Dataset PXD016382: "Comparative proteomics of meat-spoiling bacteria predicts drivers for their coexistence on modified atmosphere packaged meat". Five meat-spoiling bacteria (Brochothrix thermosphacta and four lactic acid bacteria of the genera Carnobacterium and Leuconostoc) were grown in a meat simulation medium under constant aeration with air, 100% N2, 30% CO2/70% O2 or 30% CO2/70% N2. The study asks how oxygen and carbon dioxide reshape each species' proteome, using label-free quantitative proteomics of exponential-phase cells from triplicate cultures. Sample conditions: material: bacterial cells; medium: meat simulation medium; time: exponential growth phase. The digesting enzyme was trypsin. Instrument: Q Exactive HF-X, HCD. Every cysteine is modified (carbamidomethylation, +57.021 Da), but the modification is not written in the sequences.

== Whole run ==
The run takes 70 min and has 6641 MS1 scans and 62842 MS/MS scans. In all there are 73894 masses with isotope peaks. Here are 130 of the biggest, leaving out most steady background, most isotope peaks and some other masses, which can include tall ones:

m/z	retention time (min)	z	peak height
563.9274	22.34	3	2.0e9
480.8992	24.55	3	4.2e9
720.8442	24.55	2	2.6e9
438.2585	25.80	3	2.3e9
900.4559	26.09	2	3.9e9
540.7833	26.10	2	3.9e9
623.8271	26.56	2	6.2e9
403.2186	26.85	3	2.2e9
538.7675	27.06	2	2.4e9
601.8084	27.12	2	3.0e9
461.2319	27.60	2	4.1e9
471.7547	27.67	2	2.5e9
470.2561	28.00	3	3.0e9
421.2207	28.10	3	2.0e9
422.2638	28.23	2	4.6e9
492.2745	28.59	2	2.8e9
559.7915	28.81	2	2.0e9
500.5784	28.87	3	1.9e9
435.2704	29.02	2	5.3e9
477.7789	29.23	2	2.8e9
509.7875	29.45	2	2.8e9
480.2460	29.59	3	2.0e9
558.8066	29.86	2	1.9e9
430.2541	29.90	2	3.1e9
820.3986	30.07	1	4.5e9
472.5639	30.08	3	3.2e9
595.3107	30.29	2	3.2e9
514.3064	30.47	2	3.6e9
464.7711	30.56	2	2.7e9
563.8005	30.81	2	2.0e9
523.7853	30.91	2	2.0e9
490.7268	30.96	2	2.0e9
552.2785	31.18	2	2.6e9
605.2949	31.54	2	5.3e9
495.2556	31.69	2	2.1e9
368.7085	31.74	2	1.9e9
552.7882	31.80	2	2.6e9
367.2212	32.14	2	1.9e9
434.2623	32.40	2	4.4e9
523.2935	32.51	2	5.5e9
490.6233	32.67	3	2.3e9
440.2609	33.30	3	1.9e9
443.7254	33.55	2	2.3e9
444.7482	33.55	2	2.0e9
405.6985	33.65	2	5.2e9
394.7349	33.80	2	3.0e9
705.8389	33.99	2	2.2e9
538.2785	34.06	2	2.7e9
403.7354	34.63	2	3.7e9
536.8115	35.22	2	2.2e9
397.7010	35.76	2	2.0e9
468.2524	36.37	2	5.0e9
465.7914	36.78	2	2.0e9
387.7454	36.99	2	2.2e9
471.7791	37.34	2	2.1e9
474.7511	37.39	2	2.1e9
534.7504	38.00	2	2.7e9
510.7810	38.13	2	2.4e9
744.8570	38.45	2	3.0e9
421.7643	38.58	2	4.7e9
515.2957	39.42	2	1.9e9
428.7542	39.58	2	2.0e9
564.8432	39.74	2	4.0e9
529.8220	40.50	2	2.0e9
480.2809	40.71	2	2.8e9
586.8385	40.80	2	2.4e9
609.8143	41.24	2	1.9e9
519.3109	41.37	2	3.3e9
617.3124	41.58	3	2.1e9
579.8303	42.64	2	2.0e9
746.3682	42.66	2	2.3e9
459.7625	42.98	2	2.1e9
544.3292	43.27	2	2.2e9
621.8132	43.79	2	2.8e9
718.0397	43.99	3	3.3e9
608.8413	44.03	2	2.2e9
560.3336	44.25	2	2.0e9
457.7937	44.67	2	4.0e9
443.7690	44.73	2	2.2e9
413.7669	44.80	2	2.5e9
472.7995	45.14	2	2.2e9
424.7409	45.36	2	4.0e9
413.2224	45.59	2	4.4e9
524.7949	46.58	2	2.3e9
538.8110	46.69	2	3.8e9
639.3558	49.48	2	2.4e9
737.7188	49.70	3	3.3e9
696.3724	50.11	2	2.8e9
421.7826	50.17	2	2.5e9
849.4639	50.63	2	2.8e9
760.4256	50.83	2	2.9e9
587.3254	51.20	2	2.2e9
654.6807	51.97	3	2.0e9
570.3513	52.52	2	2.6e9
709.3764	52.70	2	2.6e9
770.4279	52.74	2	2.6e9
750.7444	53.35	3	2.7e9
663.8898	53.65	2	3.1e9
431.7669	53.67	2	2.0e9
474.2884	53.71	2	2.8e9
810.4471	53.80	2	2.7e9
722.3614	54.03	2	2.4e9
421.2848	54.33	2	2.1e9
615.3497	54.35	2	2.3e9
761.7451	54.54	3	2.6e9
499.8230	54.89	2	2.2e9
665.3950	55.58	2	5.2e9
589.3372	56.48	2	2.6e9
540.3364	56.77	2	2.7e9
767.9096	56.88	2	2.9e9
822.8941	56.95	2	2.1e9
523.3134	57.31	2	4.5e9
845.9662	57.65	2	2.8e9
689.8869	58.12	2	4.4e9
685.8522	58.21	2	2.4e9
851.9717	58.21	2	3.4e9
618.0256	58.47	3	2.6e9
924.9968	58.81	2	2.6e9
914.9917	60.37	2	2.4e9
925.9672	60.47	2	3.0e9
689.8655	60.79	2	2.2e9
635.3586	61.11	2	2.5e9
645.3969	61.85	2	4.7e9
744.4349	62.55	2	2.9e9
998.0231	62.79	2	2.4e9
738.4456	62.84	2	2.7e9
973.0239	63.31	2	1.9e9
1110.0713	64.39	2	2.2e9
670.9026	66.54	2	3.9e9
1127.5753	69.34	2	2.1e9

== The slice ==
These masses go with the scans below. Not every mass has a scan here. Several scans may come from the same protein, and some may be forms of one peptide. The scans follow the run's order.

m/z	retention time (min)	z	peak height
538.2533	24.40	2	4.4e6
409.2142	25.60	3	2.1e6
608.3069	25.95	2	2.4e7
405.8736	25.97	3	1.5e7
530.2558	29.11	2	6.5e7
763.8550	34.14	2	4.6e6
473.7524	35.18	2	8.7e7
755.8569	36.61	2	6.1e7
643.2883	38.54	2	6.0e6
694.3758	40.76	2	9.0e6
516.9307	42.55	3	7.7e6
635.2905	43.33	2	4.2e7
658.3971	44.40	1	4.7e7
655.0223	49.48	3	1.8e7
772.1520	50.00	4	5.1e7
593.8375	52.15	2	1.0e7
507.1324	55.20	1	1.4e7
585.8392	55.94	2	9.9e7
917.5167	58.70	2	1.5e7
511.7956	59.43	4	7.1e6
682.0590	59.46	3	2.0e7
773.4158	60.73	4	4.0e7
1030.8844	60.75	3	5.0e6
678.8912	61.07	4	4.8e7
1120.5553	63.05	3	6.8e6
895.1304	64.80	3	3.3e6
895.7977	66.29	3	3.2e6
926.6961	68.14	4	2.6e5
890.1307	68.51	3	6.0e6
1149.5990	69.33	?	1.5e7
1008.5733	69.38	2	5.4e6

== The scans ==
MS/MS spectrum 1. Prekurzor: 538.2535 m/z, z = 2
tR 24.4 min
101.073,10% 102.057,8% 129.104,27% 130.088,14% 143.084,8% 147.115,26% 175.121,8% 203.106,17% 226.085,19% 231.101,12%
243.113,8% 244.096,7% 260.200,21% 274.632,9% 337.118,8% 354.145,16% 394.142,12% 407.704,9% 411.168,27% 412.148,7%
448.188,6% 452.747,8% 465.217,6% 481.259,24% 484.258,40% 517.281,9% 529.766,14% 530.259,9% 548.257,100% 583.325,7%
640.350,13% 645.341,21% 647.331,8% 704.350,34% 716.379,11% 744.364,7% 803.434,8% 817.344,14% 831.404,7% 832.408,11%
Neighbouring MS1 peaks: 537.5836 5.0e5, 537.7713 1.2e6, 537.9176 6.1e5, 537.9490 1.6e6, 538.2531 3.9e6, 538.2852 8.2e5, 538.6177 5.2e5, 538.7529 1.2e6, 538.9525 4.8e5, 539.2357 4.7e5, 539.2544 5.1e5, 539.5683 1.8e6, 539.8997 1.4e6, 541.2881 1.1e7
Fragment matches: y1 +R 175.121, y4 +PM[+15.9949]E 548.257, y4++ 274.632, y5 +V 647.331, y6 +G 704.350, y7 +Q 832.408, b2 +EN 244.096, y4-CH4SO 484.258, y5-CH4SO 583.325, y6-CH4SO 640.350, y7-H2O++ 407.704, y8-NH3++ 465.217, b2-H2O 226.085, b3-H2O 354.145, b4-H2O 411.168, b4-NH3 412.148, a1 102.057, internal NQ 243.113, imm. Q 101.073
Assignment: ENQGVPM[+15.9949]ER [secure]
Protein: UDP-N-acetylglucosamine 2-epimerase (non-hydrolyzing) (wecB, A0AAW9K2E1)
Likely interfering peptide: AATDAGAAAAER [z=2] - b2 143.084, y5 517.281, y7 645.341, y8 716.379, y9 831.404

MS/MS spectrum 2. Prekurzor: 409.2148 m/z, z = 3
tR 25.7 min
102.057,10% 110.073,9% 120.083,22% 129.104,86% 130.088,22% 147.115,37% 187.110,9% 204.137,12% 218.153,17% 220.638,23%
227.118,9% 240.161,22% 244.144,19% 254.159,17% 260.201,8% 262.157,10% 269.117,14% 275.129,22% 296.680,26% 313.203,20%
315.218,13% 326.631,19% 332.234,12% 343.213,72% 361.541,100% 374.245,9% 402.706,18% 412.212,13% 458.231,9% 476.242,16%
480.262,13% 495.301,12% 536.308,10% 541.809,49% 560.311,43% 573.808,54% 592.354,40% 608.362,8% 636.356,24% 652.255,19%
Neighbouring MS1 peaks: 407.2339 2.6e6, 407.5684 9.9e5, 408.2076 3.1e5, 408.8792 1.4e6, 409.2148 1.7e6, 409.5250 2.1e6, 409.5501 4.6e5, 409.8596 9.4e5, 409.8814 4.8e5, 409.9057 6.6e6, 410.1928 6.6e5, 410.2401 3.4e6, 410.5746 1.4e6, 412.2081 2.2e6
Fragment matches: none
Assignment: unknown

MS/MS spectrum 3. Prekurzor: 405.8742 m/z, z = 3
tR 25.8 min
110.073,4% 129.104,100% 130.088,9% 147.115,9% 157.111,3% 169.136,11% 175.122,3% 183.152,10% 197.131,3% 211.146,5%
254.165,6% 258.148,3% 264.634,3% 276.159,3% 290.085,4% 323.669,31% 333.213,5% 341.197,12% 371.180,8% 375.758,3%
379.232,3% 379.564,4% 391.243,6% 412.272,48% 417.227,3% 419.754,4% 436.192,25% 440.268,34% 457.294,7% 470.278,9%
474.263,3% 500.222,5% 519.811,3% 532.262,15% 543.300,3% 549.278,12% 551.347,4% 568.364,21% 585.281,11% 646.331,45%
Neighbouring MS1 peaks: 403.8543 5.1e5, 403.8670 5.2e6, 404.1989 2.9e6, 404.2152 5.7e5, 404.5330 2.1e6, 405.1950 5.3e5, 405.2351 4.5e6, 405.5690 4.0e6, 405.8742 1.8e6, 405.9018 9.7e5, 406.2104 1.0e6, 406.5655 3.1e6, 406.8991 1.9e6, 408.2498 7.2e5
Fragment matches: y1 +R 175.122, y4 +PME 532.262, b4++ 264.634, b5 +G 585.281
Assignment: RENQGVPMER [probable]
Protein: UDP-N-acetylglucosamine 2-epimerase (non-hydrolyzing) (wecB, A0AAW9K2E1)

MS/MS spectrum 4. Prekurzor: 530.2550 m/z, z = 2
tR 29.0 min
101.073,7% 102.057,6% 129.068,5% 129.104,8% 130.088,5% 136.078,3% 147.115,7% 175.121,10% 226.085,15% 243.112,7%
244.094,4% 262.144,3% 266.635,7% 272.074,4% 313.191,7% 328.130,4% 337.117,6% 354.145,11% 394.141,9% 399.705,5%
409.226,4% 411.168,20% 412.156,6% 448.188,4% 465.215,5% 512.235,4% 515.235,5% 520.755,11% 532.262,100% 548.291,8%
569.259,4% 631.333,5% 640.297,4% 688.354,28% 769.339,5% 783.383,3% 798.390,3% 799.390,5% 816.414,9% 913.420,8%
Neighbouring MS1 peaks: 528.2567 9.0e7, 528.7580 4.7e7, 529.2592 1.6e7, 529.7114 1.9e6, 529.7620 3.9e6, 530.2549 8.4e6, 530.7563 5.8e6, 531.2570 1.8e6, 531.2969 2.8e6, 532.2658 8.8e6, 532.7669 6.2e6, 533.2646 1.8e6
Compared with scan 1, the neutral mass is about 16.00 Da lighter. Recurring here: that scan's b2 and y1. Moved by the same mass, divided by the ion's charge: scan 1's y4 to 532.262, y4++ to 266.635, y5 to 631.333, y6 to 688.354, y7 to 816.414.
Fragment matches: y1 +R 175.121, y4 +PME 532.262, y4++ 266.635, y5 +V 631.333, y6 +G 688.354, y7 +Q 816.414, b2 +EN 244.094, y4-NH3 515.235, y7-NH3 799.390, y7-H2O++ 399.705, b2-H2O 226.085, b3-H2O 354.145, b4-H2O 411.168, b4-NH3 412.156, a1 102.057, internal NQ 243.112, imm. Q 101.073
Assignment: ENQGVPMER [secure]
Protein: UDP-N-acetylglucosamine 2-epimerase (non-hydrolyzing) (wecB, A0AAW9K2E1)
Likely interfering peptide: ECEACSFR [z=2] - y3 409.226, y4 569.259, y5 640.297, y6 769.339

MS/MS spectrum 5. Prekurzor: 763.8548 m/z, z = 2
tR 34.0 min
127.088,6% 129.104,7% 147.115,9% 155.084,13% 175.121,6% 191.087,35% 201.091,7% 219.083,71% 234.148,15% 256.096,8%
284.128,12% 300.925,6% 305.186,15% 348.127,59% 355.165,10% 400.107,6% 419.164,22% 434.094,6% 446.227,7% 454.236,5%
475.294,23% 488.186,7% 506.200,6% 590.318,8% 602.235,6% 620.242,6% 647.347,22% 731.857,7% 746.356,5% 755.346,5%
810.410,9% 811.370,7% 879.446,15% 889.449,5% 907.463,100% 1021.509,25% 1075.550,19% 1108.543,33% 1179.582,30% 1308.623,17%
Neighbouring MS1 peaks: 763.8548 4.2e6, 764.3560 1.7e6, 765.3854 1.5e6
Fragment matches: y1 +K 147.115, y2 +S 234.148, y3 +A 305.186, y5 +GL 475.294, y6 +D 590.318, y7 +G 647.347, y8 +Y 810.410, y9 +P 907.463, y9++ 454.236, y10 +N 1021.509, y11 +S 1108.543, y12 +A 1179.582, y13 +E 1308.623, b2 +M[+15.9949]A 219.083, b3 +E 348.127, b4 +A 419.164, b5 +S 506.200, b6 +N 620.242, y1-H2O 129.104, y9-H2O 889.449, b2-CH4SO 155.084, b3-CH4SO 284.128, b4-CH4SO 355.165, b5-H2O 488.186, b6-H2O 602.235, a2 191.087, parent-CH4SO++ 731.857, parent-NH3++ 755.346, internal AE 201.091
Assignment: M[+15.9949]AEASNPYGDGLASK [secure]
Protein: UDP-N-acetylglucosamine 2-epimerase (non-hydrolyzing) (wecB, A0AAW9K2E1)

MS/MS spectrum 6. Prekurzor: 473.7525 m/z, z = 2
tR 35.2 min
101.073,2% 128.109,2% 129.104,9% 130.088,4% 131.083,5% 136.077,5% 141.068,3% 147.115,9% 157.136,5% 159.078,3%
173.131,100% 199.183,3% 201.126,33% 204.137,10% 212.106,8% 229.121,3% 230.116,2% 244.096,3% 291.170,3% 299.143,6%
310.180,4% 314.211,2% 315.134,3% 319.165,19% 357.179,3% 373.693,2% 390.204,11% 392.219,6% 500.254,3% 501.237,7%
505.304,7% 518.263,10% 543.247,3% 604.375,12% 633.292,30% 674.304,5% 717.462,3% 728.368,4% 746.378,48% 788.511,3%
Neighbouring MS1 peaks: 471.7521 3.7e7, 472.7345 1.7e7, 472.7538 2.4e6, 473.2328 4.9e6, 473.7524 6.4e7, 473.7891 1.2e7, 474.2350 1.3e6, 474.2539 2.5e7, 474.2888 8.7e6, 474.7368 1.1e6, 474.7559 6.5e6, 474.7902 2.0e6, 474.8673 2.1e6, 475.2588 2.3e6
Fragment matches: none
Assignment: unknown

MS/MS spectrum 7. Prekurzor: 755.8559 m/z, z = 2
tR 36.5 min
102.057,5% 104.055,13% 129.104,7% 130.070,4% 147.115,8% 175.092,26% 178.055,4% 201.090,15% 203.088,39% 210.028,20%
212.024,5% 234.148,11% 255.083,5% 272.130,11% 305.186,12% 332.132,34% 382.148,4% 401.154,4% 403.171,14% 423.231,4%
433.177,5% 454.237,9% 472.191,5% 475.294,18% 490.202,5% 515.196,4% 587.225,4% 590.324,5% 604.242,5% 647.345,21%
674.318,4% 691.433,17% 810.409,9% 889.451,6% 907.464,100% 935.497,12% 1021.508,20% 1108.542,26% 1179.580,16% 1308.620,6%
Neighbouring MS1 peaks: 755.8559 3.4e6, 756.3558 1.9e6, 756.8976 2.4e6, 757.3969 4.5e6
Compared with scan 5, the neutral mass is about 16.00 Da lighter. Recurring here: that scan's y7, y8, y9, y9++, y10, y11, y12 and y13. Moved by the same mass: scan 5's b2 to 203.088, b3 to 332.132, b4 to 403.171, b5 to 490.202, b6 to 604.242.
Fragment matches: y1 +K 147.115, y2 +S 234.148, y3 +A 305.186, y5 +GL 475.294, y6 +D 590.324, y7 +G 647.345, y8 +Y 810.409, y9 +P 907.464, y9++ 454.237, y10 +N 1021.508, y11 +S 1108.542, y12 +A 1179.580, y13 +E 1308.620, b2 +MA 203.088, b3 +E 332.132, b4 +A 403.171, b5 +S 490.202, b6 +N 604.242, y1-H2O 129.104, y9-H2O 889.451, b5-H2O 472.191, b6-NH3 587.225, a2 175.092, internal AE 201.090, internal AEA 272.130, internal PYGD 433.177, imm. E 102.057, imm. M 104.055
Assignment: MAEASNPYGDGLASK [secure]
Protein: UDP-N-acetylglucosamine 2-epimerase (non-hydrolyzing) (wecB, A0AAW9K2E1)

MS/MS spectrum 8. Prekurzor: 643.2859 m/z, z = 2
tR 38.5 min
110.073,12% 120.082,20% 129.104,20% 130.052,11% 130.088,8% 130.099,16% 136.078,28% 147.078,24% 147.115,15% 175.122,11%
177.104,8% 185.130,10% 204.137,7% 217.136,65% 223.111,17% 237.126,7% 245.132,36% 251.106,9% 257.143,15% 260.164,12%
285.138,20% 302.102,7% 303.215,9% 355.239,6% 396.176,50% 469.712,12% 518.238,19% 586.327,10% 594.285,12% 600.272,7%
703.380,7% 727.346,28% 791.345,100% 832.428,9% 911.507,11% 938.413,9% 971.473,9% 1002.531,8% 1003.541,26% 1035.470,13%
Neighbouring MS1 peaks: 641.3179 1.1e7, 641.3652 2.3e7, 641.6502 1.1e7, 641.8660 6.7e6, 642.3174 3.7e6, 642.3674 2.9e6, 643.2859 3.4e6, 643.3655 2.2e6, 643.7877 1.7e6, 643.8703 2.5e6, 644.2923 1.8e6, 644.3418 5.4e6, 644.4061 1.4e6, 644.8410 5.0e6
Fragment matches: y1 +R 175.122, y6 791.345, y6++ 396.176, y7 +F 938.413, y7++ 469.712, y8 +P 1035.470, y8++ 518.238, b2 +YS 251.106, y6-CH4SO 727.346, y8-CH4SO 971.473, a2 223.111, internal PFPEE 600.272, imm. F 120.082, imm. Y 136.078
Assignment: YSPFPEEM[+15.9949]NR [probable]
Protein: UDP-N-acetylglucosamine 2-epimerase (non-hydrolyzing) (wecB, A0AAW9K2E1)

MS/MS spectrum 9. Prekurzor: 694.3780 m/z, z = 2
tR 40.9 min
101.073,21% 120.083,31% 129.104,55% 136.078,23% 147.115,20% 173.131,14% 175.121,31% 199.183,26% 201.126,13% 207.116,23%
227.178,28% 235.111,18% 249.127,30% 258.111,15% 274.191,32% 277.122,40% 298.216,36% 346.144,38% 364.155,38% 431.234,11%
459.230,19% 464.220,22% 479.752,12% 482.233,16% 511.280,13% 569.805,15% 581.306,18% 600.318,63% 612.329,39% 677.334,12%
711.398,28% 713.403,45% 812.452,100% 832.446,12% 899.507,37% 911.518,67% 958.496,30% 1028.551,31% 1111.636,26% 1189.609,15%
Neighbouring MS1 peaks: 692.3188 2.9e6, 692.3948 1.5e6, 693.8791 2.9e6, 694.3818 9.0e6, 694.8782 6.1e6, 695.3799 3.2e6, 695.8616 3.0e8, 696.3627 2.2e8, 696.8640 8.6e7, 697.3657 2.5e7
Fragment matches: y1 +R 175.121, y4 +AQH 511.280, y5 +T 612.329, y6 +V 711.398, y7 +T 812.452, y8 +V 911.518, y10 +SI 1111.636, b2 +FE 277.122, b3 +S 364.155, b3-H2O 346.144, b4-H2O 459.230, a2 249.127, internal SI-CO 173.131, internal SI 201.126, imm. Q 101.073, imm. F 120.083
Assignment: FESIVTVTAQHR [secure]
Protein: UDP-N-acetylglucosamine 2-epimerase (non-hydrolyzing) (wecB, A0AAW9K2E1)

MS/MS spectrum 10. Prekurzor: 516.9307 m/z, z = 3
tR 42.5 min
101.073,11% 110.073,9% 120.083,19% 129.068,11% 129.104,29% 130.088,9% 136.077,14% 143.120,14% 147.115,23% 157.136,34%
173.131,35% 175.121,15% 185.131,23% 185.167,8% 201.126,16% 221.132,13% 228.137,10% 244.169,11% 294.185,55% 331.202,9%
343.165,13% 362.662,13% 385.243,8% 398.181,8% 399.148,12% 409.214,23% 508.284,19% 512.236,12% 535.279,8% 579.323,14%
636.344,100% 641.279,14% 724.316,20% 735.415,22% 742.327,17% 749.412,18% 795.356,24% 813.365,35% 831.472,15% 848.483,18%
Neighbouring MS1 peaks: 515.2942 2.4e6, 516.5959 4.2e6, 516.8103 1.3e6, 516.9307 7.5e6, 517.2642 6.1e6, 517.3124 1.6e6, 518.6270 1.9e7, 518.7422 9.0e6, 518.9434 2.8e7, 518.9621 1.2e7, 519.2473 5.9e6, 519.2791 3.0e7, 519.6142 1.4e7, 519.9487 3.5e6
Fragment matches: none
Assignment: not identified

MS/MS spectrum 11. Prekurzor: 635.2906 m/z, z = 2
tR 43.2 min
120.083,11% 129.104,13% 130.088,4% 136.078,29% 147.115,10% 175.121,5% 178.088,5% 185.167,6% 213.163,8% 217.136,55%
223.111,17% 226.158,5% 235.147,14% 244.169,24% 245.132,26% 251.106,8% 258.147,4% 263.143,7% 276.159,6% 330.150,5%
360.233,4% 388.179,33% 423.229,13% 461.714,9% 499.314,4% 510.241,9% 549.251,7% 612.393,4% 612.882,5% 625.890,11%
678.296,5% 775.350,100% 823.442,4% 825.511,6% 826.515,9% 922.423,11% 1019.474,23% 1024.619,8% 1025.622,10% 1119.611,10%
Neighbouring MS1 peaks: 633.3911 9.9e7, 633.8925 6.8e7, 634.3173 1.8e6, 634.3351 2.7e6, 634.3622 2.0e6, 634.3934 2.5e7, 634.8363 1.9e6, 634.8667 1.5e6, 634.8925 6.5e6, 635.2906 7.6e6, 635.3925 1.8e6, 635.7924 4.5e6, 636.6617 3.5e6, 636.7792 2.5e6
Relative to scan 8, the neutral mass is about 15.99 Da lighter. Shared peaks include scan 8's b2 and y1. Shifted by that mass, divided by the ion's charge: scan 8's y6 to 775.350, y6++ to 388.179, y7 to 922.423, y7++ to 461.714, y8 to 1019.474.
Fragment matches: y1 +R 175.121, y4 +EMN 549.251, y5 +E 678.296, y6 +P 775.350, y6++ 388.179, y7 +F 922.423, y7++ 461.714, y8 +P 1019.474, y8++ 510.241, b2 +YS 251.106, b3-H2O 330.150, a2 223.111, internal PF-CO 217.136, internal PF 245.132, imm. F 120.083, imm. Y 136.078
Assignment: YSPFPEEMNR [secure]
Protein: UDP-N-acetylglucosamine 2-epimerase (non-hydrolyzing) (wecB, A0AAW9K2E1)

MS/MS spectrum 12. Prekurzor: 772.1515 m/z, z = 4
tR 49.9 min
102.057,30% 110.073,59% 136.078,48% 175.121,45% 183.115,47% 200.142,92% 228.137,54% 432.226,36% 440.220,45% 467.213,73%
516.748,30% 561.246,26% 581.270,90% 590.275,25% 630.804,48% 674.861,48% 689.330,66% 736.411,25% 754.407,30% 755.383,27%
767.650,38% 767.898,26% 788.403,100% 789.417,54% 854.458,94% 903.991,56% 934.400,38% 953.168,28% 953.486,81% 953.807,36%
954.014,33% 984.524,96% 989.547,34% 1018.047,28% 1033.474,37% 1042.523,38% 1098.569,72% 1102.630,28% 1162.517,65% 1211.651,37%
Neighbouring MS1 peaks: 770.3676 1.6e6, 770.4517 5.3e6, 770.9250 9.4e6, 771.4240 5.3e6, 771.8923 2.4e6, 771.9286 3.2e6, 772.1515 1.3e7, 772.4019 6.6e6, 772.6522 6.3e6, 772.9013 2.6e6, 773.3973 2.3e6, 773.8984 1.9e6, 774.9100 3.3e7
Fragment matches: y1 +R 175.121, y4 +AAD 432.226, y6 +QE 689.330, y7 +V 788.403, y9 +PV 984.524, y10 +N 1098.569, y11 +L 1211.651, y12++ +H 674.861, y15++ +YPV 854.458, y16++ +V 903.991, y18++ +EV 1018.047, y25+++ 953.168, b2 +QV 228.137, a2 200.142, parent-NH3++++ 767.650, imm. E 102.057, imm. H 110.073, imm. Y 136.078, parent-NH3++++ isotope 767.898
Assignment: QVVDKHEDVEVVYPVHLNPVVQEAADR as its M+1 isotope [favoured]
Protein: UDP-N-acetylglucosamine 2-epimerase (non-hydrolyzing) (wecB, A0AAW9K2E1), if the peptide is right

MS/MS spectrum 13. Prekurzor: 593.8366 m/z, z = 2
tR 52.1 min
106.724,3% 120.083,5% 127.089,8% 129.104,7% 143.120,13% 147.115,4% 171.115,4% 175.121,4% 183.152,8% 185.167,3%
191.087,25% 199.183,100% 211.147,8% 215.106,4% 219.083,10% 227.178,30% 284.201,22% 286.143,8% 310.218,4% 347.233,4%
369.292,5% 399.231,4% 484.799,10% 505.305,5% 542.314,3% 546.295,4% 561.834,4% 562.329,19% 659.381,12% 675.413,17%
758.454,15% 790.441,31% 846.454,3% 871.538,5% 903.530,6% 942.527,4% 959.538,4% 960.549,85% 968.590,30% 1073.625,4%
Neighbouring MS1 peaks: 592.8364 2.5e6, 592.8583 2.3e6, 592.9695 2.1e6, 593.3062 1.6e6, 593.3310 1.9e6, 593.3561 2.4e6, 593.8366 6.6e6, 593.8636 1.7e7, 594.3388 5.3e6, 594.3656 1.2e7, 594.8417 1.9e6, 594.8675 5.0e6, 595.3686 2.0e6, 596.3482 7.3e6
Fragment matches: y1 +R 175.121, y4 +ELE 546.295, y5 +L 659.381, y6 +V 758.454, y7 +L 871.538, y8 +P 968.590, y8++ 484.799, b2 +M[+15.9949]A 219.083, a2 191.087, parent-CH4SO++ 561.834, internal PLV 310.218
Assignment: M[+15.9949]APLVLELER [secure]
Protein: UDP-N-acetylglucosamine 2-epimerase (non-hydrolyzing) (wecB, A0AAW9K2E1)
Likely interfering peptide: LIGIDLGGTTVK [z=2] - y1 147.115, b2 227.178, b3 284.201, y3 347.233, y5 505.305, y6 562.329, y7 675.413, y8 790.441, y9 903.530, y10 960.549

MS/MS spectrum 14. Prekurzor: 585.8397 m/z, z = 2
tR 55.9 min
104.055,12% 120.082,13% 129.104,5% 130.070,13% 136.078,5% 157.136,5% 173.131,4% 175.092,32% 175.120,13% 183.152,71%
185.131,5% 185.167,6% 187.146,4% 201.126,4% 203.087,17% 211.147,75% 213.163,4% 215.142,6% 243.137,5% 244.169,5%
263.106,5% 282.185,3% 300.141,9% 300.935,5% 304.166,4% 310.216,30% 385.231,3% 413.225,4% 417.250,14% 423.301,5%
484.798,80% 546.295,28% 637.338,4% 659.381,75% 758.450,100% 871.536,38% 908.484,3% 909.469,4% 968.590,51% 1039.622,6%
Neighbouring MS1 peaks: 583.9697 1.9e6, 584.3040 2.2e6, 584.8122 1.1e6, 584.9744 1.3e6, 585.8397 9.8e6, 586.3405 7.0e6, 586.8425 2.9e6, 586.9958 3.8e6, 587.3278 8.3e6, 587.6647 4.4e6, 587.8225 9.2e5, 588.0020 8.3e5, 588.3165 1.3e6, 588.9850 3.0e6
Compared with scan 13, this peptide measures about 15.99 Da lighter. Recurring here: scan 13's y1, y4, y5, y6, y7, y8 and y8++. Moved by the same mass: that scan's b2 to 203.087.
Fragment matches: y1 +R 175.120, y2 +E 304.166, y3 +L 417.250, y4 +E 546.295, y5 +L 659.381, y6 +V 758.450, y7 +L 871.536, y8 +P 968.590, y8++ 484.798, y9 +A 1039.622, b2 +MA 203.087, b3 +P 300.141, b4 +L 413.225, a2 175.092, a4 385.231, internal PL-CO 183.152, internal LV-CO 185.167, internal PL 211.147, internal LV 213.163, internal LE-CO 215.142, internal LE 243.137, internal APL 282.185, internal PLV 310.216, internal PLVL 423.301, imm. M 104.055
Assignment: MAPLVLELER [secure]
Protein: UDP-N-acetylglucosamine 2-epimerase (non-hydrolyzing) (wecB, A0AAW9K2E1)

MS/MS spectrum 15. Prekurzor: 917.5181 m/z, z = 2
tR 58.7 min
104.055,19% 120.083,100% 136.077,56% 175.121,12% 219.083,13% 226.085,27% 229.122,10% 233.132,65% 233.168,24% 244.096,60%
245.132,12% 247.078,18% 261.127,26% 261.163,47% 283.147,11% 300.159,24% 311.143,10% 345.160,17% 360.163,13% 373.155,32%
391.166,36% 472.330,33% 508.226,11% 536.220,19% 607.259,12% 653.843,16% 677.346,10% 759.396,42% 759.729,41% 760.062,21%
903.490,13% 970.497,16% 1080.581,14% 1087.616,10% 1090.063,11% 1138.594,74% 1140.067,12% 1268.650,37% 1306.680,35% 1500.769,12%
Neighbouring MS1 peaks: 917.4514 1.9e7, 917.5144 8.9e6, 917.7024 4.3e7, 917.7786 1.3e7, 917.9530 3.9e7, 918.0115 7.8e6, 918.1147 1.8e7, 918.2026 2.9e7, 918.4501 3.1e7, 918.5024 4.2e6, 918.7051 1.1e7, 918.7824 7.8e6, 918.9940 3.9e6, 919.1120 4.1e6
Fragment matches: y8 903.490, y10 +AI 1087.616, b2 +IF 261.163, a2 233.168, imm. F 120.083
Assignment: IFITGNTAIDALQETVK [uncertain]
Protein: UDP-N-acetylglucosamine 2-epimerase (non-hydrolyzing) (wecB, A0AAW9K2E1), if the peptide is right

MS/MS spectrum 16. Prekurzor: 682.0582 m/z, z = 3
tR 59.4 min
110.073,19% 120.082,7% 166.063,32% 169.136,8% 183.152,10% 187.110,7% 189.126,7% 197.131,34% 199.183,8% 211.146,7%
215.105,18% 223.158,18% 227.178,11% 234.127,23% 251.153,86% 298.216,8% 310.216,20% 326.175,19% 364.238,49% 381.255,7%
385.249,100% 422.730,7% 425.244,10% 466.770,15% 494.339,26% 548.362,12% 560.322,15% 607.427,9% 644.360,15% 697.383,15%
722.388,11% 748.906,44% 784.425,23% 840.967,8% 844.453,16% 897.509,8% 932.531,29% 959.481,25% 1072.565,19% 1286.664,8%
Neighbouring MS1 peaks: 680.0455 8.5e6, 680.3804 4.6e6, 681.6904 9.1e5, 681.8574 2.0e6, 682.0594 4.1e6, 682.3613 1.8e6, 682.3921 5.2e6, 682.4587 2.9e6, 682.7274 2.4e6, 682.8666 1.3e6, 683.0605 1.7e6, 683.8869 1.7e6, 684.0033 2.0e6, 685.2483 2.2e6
Fragment matches: y5 560.322, y6 +H 697.383, y7 +F 844.453, y7++ 422.730, y8 +D 959.481, y9 +I 1072.565, y11 +DV 1286.664, y13++ +PL 748.906, y14++ +A 784.425, y15++ +I 840.967, y16++ +L 897.509, y17+++ +H 644.360, b2 +IH 251.153, b3 +L 364.238, b5 +IA 548.362, a2 223.158, internal PL-CO 183.152, internal DV-CO 187.110, internal LI-CO 199.183, internal PL 211.146, internal DV 215.105, internal LI 227.178, internal LIA 298.216, internal PLD 326.175, internal PLDV 425.244, imm. H 110.073, imm. F 120.082
Assignment: IHLIAPLDVIDFHNLASR [secure]
Protein: UDP-N-acetylglucosamine 2-epimerase (non-hydrolyzing) (wecB, A0AAW9K2E1)

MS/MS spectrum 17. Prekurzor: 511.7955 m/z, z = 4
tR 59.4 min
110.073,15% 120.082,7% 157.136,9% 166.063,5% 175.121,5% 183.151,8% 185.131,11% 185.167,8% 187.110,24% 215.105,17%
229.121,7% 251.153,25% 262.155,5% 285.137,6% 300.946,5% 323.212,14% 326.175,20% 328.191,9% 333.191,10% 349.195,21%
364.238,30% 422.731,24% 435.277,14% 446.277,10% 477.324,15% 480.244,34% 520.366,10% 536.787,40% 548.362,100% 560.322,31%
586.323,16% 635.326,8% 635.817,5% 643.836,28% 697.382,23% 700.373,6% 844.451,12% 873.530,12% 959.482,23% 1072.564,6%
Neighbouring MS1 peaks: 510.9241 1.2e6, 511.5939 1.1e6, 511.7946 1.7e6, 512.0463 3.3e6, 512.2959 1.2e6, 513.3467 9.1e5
The same neutral mass as scan 16, at another charge and at about the same time. Shared peaks include that scan's b3, b5, y5, y6, y7, y7++, y8 and y9.
Fragment matches: y1 +R 175.121, y2 +S 262.155, y3 +A 333.191, y4 +L 446.277, y5 +N 560.322, y6 +H 697.382, y6++ 349.195, y7 +F 844.451, y7++ 422.731, y8 +D 959.482, y8++ 480.244, y9 +I 1072.564, y9++ 536.787, y10++ +V 586.323, y11++ +D 643.836, y12++ +L 700.373, b2 +IH 251.153, b3 +L 364.238, b4 +I 477.324, b5 +A 548.362, b6++ +P 323.212, b8 +LD 873.530, y11-NH3++ 635.326, a5 520.366, internal IA-CO 157.136, internal IA 185.131, internal DV-CO 187.110, internal DV 215.105, internal LD 229.121, internal FH 285.137, internal PLD 326.175, internal LDV 328.191, internal HLIA 435.277, imm. H 110.073, imm. F 120.082
Assignment: IHLIAPLDVIDFHNLASR [secure]
Protein: UDP-N-acetylglucosamine 2-epimerase (non-hydrolyzing) (wecB, A0AAW9K2E1)

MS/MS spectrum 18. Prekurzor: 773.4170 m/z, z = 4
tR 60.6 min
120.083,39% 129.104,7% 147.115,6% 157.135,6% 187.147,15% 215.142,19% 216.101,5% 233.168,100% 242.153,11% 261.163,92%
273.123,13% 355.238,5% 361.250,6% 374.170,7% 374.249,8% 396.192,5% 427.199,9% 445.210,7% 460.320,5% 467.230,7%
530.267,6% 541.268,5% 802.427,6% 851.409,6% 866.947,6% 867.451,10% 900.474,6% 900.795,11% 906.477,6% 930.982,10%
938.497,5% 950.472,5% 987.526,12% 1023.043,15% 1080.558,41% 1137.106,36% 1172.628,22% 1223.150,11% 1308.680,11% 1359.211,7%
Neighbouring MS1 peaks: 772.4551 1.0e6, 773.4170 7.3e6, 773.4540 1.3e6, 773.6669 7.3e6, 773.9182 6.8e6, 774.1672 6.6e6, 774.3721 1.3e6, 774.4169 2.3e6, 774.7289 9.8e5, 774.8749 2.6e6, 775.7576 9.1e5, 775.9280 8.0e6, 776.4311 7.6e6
Fragment matches: y1 +K 147.115, y3 +LT 361.250, y4 +V 460.320, y13++ 802.427, y14++ +E 866.947, y15++ +Q 930.982, y16++ +L 987.526, y17++ +A 1023.043, y18++ +D 1080.558, y19++ +I 1137.106, y20++ +A 1172.628, y21++ +T 1223.150, y23++ +GN 1308.680, y24++ +T 1359.211, y24+++ 906.477, b2 +IF 261.163, b3 +I 374.249, y1-H2O 129.104, a2 233.168, internal IT-CO 187.147, internal IT 215.142, internal NT 216.101, internal LQ 242.153, internal TGN 273.123, internal TGNT 374.170, imm. F 120.083, y14++ isotope 867.451
Assignment: IFITGNTAIDALQETVKEEYQHEVLTK [secure]
Protein: UDP-N-acetylglucosamine 2-epimerase (non-hydrolyzing) (wecB, A0AAW9K2E1)

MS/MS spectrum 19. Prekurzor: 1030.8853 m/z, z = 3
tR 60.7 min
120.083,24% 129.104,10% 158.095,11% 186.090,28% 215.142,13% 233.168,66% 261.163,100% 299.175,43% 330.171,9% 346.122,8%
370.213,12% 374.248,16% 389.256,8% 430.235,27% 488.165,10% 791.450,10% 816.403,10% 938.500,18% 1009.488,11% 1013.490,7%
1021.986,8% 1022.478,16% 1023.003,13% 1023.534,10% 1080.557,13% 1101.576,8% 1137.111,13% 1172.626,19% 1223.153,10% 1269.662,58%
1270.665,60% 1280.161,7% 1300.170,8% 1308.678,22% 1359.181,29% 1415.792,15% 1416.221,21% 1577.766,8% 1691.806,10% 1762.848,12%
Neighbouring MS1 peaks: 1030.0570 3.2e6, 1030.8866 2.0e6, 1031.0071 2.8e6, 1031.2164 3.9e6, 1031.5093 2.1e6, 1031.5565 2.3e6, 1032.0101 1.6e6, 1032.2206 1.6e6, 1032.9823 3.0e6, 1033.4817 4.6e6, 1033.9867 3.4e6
Same neutral mass as scan 18, in a different charge state and at about the same time. Recurring here: scan 18's b2, b3, y18++, y19++, y20++, y21++ and y23++.
Fragment matches: y18++ 1080.557, y19++ +I 1137.111, y20++ +A 1172.626, y21++ +T 1223.153, y22++ +N 1280.161, y23++ +G 1308.678, y24++ +T 1359.181, b2 +IF 261.163, b3 +I 374.248, y1-H2O 129.104, y23-NH3++ 1300.170, a2 233.168, internal ETV 330.171, imm. F 120.083
Assignment: IFITGNTAIDALQETVKEEYQHEVLTK [probable]
Protein: UDP-N-acetylglucosamine 2-epimerase (non-hydrolyzing) (wecB, A0AAW9K2E1)

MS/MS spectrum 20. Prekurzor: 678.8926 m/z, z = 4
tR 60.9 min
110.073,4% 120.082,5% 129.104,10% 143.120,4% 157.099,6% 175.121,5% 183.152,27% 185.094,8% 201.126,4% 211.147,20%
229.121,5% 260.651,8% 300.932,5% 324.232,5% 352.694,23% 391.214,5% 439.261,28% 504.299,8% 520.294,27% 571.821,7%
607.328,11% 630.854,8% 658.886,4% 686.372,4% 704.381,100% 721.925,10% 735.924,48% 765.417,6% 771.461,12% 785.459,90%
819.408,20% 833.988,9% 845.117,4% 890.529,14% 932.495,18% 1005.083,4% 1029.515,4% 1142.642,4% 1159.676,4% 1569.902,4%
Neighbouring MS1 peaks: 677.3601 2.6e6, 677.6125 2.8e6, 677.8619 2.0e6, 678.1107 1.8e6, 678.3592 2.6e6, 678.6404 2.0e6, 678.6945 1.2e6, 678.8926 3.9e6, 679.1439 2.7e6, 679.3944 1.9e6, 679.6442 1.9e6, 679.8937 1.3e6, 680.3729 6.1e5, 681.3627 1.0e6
Fragment matches: none
Assignment: no confident match

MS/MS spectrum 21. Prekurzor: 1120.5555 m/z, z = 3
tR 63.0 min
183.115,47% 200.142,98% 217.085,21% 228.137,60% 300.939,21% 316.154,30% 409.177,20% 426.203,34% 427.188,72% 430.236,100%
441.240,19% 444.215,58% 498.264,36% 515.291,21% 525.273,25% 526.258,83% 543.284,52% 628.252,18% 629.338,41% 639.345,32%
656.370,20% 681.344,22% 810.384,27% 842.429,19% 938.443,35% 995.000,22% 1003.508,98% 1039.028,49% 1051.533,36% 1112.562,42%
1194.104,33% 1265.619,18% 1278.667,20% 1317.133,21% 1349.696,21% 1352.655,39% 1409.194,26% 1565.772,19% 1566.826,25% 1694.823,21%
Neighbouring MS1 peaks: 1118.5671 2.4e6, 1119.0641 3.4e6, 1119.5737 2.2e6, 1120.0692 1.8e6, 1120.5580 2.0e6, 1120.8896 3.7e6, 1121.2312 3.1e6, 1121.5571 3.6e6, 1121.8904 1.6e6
Fragment matches: y4 430.236, y6 +NH 681.344, y7 +E 810.384, y8 +Q 938.443, y9 +L 1051.533, y11 +NL 1278.667, y12 +A 1349.696, y14 +SE 1565.772, y15 +E 1694.823, y18++ +PTI 1003.508, y19++ +A 1039.028, y20++ +F 1112.562, y21++ +Y 1194.104, y23++ +DM 1317.133, y24++ +A 1352.655, y25++ +L 1409.194, b2 +QV 228.137, b4 +TD 444.215, b5 +V 543.284, b6 +L 656.370, b8 +AD 842.429, y3-NH3 316.154, y18-NH3++ 995.000, b4-H2O 426.203, b4-NH3 427.188, b5-H2O 525.273, b5-NH3 526.258, b6-NH3 639.345, a2 200.142, a5 515.291, internal TD 217.085, internal PTIE 441.240
Assignment: QVTDVLADMYFAPTIESEANLLQENHPADK [secure]
Protein: UDP-N-acetylglucosamine 2-epimerase (non-hydrolyzing) (wecB, A0AAW9K2E1)

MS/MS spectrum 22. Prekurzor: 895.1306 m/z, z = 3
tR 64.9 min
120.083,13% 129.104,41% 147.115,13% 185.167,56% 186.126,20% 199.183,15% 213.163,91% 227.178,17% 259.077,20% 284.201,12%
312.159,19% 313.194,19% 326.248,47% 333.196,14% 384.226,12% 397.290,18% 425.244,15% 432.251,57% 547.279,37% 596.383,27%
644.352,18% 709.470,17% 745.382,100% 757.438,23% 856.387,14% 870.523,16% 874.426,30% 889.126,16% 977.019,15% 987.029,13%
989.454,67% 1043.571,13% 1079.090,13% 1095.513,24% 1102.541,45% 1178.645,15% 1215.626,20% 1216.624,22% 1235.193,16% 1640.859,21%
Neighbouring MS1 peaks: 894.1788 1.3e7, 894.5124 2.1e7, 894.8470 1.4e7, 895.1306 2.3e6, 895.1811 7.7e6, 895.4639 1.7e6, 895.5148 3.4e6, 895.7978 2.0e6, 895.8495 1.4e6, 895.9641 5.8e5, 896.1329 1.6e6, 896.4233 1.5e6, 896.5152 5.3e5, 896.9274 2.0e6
Fragment matches: y1 +K 147.115, y9 1095.513, y16++ 977.019, y1-H2O 129.104, b2-NH3 259.077, parent-H2O+++ 889.126, imm. F 120.083
Assignment: QM[+15.9949]LDQVLDIFQIKPDYDLDVMK [uncertain]
Protein: UDP-N-acetylglucosamine 2-epimerase (non-hydrolyzing) (wecB, A0AAW9K2E1), if the peptide is right

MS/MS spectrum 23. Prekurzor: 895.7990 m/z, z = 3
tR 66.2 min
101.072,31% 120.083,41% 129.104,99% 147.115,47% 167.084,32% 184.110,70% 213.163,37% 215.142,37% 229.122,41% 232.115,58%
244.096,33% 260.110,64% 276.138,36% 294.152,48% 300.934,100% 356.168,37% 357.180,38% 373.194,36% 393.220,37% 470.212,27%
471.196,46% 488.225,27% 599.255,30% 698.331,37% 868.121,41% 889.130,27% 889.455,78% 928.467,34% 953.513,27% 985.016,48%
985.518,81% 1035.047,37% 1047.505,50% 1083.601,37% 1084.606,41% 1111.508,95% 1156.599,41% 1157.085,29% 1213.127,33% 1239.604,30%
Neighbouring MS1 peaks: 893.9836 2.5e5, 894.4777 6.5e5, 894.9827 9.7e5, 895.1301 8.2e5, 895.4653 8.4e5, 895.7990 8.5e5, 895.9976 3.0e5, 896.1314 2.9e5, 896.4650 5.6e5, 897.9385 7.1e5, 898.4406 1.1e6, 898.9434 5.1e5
Fragment matches: y1 +K 147.115, y2 +M[+15.9949] 294.152, y3 +V 393.220, y9 1111.508, y10 +K 1239.604, y15++ 928.467, y16++ +L 985.016, b2 +QM 260.110, b3 +L 373.194, b4 +D 488.225, y1-H2O 129.104, y9-CH4SO 1047.505, b3-NH3 356.168, b4-H2O 470.212, b4-NH3 471.196, b5-NH3 599.255, b6-NH3 698.331, a1 101.072, a2 232.115, parent-H2O+++ 889.130, parent-NH3+++ 889.455, internal VL 213.163, internal LD 229.122, internal DQ 244.096, internal FQ 276.138, internal LDQ 357.180, imm. F 120.083, y16++ isotope 985.518
Assignment: QMLDQVLDIFQIKPDYDLDVM[+15.9949]K as its M+2 isotope [favoured] or QMLDQ[+0.9840]VLDIFQIKPDYDLDVM[+15.9949]K as its M+1 isotope [outside chance]
Either deamidation, or the instrument picked a heavier isotope.
Protein: UDP-N-acetylglucosamine 2-epimerase (non-hydrolyzing) (wecB, A0AAW9K2E1)

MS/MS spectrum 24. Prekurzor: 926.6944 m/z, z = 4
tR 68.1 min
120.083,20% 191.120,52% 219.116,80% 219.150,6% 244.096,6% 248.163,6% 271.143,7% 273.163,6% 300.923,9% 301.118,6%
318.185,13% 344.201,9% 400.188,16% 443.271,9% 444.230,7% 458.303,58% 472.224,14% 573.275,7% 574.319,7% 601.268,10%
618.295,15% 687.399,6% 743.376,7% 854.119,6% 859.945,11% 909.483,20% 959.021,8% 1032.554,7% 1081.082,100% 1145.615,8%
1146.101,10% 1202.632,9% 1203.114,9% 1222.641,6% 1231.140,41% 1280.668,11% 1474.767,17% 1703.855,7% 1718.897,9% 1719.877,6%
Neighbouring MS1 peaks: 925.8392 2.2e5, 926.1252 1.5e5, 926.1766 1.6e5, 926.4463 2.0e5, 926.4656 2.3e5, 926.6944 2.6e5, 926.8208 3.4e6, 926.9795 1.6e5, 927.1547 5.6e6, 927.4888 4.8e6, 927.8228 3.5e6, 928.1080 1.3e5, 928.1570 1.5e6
Fragment matches: none
Assignment: unknown

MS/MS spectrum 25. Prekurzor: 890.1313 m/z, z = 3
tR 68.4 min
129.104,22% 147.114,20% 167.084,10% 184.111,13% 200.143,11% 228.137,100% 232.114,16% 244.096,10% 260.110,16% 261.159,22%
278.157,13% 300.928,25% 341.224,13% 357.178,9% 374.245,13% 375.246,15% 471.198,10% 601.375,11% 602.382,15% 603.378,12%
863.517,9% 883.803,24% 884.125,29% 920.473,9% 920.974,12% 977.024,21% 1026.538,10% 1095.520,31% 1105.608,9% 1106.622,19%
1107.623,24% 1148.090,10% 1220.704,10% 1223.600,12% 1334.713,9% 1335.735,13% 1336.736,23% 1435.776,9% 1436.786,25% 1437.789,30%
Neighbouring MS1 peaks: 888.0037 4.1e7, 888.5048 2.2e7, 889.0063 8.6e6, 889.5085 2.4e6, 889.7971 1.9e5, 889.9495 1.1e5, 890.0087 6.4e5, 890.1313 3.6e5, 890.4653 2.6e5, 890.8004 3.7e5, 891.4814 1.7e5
Fragment matches: y1 +K 147.114, y2 +M 278.157, y9 1095.520, y10 +K 1223.600, y15++ 920.473, y16++ +L 977.024, y17++ +V 1026.538, y19++ +DQ 1148.090, b2 +QM 260.110, y1-H2O 129.104, b4-NH3 471.198, a2 232.114, parent-H2O+++ 883.803, parent-NH3+++ 884.125, internal QVL 341.224, internal LDQ 357.178, y15++ isotope 920.974
Assignment: QMLDQVLDIFQIKPDYDLDVMK as its M+1 isotope [probable]
Protein: UDP-N-acetylglucosamine 2-epimerase (non-hydrolyzing) (wecB, A0AAW9K2E1)

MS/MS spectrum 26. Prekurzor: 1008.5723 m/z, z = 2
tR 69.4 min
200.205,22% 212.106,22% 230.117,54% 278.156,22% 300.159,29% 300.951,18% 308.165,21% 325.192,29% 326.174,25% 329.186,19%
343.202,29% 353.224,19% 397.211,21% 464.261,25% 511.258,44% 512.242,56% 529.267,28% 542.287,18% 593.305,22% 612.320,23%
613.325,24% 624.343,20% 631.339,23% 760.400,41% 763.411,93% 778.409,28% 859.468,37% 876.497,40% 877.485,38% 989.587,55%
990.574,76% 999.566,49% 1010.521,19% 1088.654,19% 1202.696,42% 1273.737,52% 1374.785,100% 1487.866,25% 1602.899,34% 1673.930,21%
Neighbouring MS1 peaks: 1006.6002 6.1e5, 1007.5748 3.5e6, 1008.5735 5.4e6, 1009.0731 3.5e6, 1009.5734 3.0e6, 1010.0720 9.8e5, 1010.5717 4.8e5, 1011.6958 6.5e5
Fragment matches: y2 +MK 278.156, y4 +SV 464.261, y5 +E 593.305, y7 +GL 763.411, y8 +I 876.497, y9 +L 989.587, y10 +V 1088.654, y11 +N 1202.696, y12 +A 1273.737, y13 +T 1374.785, y14 +I 1487.866, y15 +D 1602.899, y16 +A 1673.930, b2 +QT 230.117, b3 +L 343.202, b5 +AD 529.267, y8-NH3 859.468, b2-H2O 212.106, b3-H2O 325.192, b3-NH3 326.174, b4-NH3 397.211, b5-H2O 511.258, b5-NH3 512.242, b6-H2O 624.343, b10-NH3 1010.521, parent-H2O++ 999.566, internal LAD 300.159
Assignment: QTLADITANVLIGLESVMK [secure]
Protein: UDP-N-acetylglucosamine 2-epimerase (non-hydrolyzing) (wecB, A0AAW9K2E1)

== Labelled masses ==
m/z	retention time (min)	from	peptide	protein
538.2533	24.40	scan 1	ENQGVPM[+15.9949]ER	wecB
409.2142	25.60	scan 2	unknown	-
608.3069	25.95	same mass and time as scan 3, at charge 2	RENQGVPMER	wecB
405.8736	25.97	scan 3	RENQGVPMER	wecB
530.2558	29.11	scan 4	ENQGVPMER	wecB
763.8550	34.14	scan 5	M[+15.9949]AEASNPYGDGLASK	wecB
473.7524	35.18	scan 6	unknown	-
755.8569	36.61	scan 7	MAEASNPYGDGLASK	wecB
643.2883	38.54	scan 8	YSPFPEEM[+15.9949]NR	wecB
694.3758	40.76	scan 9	FESIVTVTAQHR	wecB
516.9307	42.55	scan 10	unknown	-
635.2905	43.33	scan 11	YSPFPEEMNR	wecB
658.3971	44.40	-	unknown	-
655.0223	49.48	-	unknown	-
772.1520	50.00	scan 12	QVVDKHEDVEVVYPVHLNPVVQEAADR as its M+1 isotope (uncertain)	wecB, if the peptide is right
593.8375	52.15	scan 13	M[+15.9949]APLVLELER	wecB
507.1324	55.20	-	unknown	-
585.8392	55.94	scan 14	MAPLVLELER	wecB
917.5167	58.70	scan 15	IFITGNTAIDALQETVK (uncertain)	wecB, if the peptide is right
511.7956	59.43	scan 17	IHLIAPLDVIDFHNLASR	wecB
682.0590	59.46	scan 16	IHLIAPLDVIDFHNLASR	wecB
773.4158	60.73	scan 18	IFITGNTAIDALQETVKEEYQHEVLTK	wecB
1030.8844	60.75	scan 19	IFITGNTAIDALQETVKEEYQHEVLTK	wecB
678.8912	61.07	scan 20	unknown	-
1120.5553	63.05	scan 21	QVTDVLADMYFAPTIESEANLLQENHPADK	wecB
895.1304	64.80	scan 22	QM[+15.9949]LDQVLDIFQIKPDYDLDVMK (uncertain)	wecB, if the peptide is right
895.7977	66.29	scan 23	QMLDQVLDIFQIKPDYDLDVM[+15.9949]K as its M+2 isotope (uncertain)	wecB
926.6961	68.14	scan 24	unknown	-
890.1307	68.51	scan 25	QMLDQVLDIFQIKPDYDLDVMK as its M+1 isotope	wecB
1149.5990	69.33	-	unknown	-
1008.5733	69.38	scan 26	QTLADITANVLIGLESVMK	wecB

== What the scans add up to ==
- Scans 1, 3, 4, 5, 7, 8, 9, 11, 13, 14, 16, 17, 18, 19, 21, 23, 25 and 26: 11 peptides of UDP-N-acetylglucosamine 2-epimerase (non-hydrolyzing) (wecB, A0AAW9K2E1). These scans cover residues 19-28, 33-66, 69-87, 130-196, 211-220, 261-278 and 345-359 of its 382 residues. Scans 12, 15 and 22 may belong here too.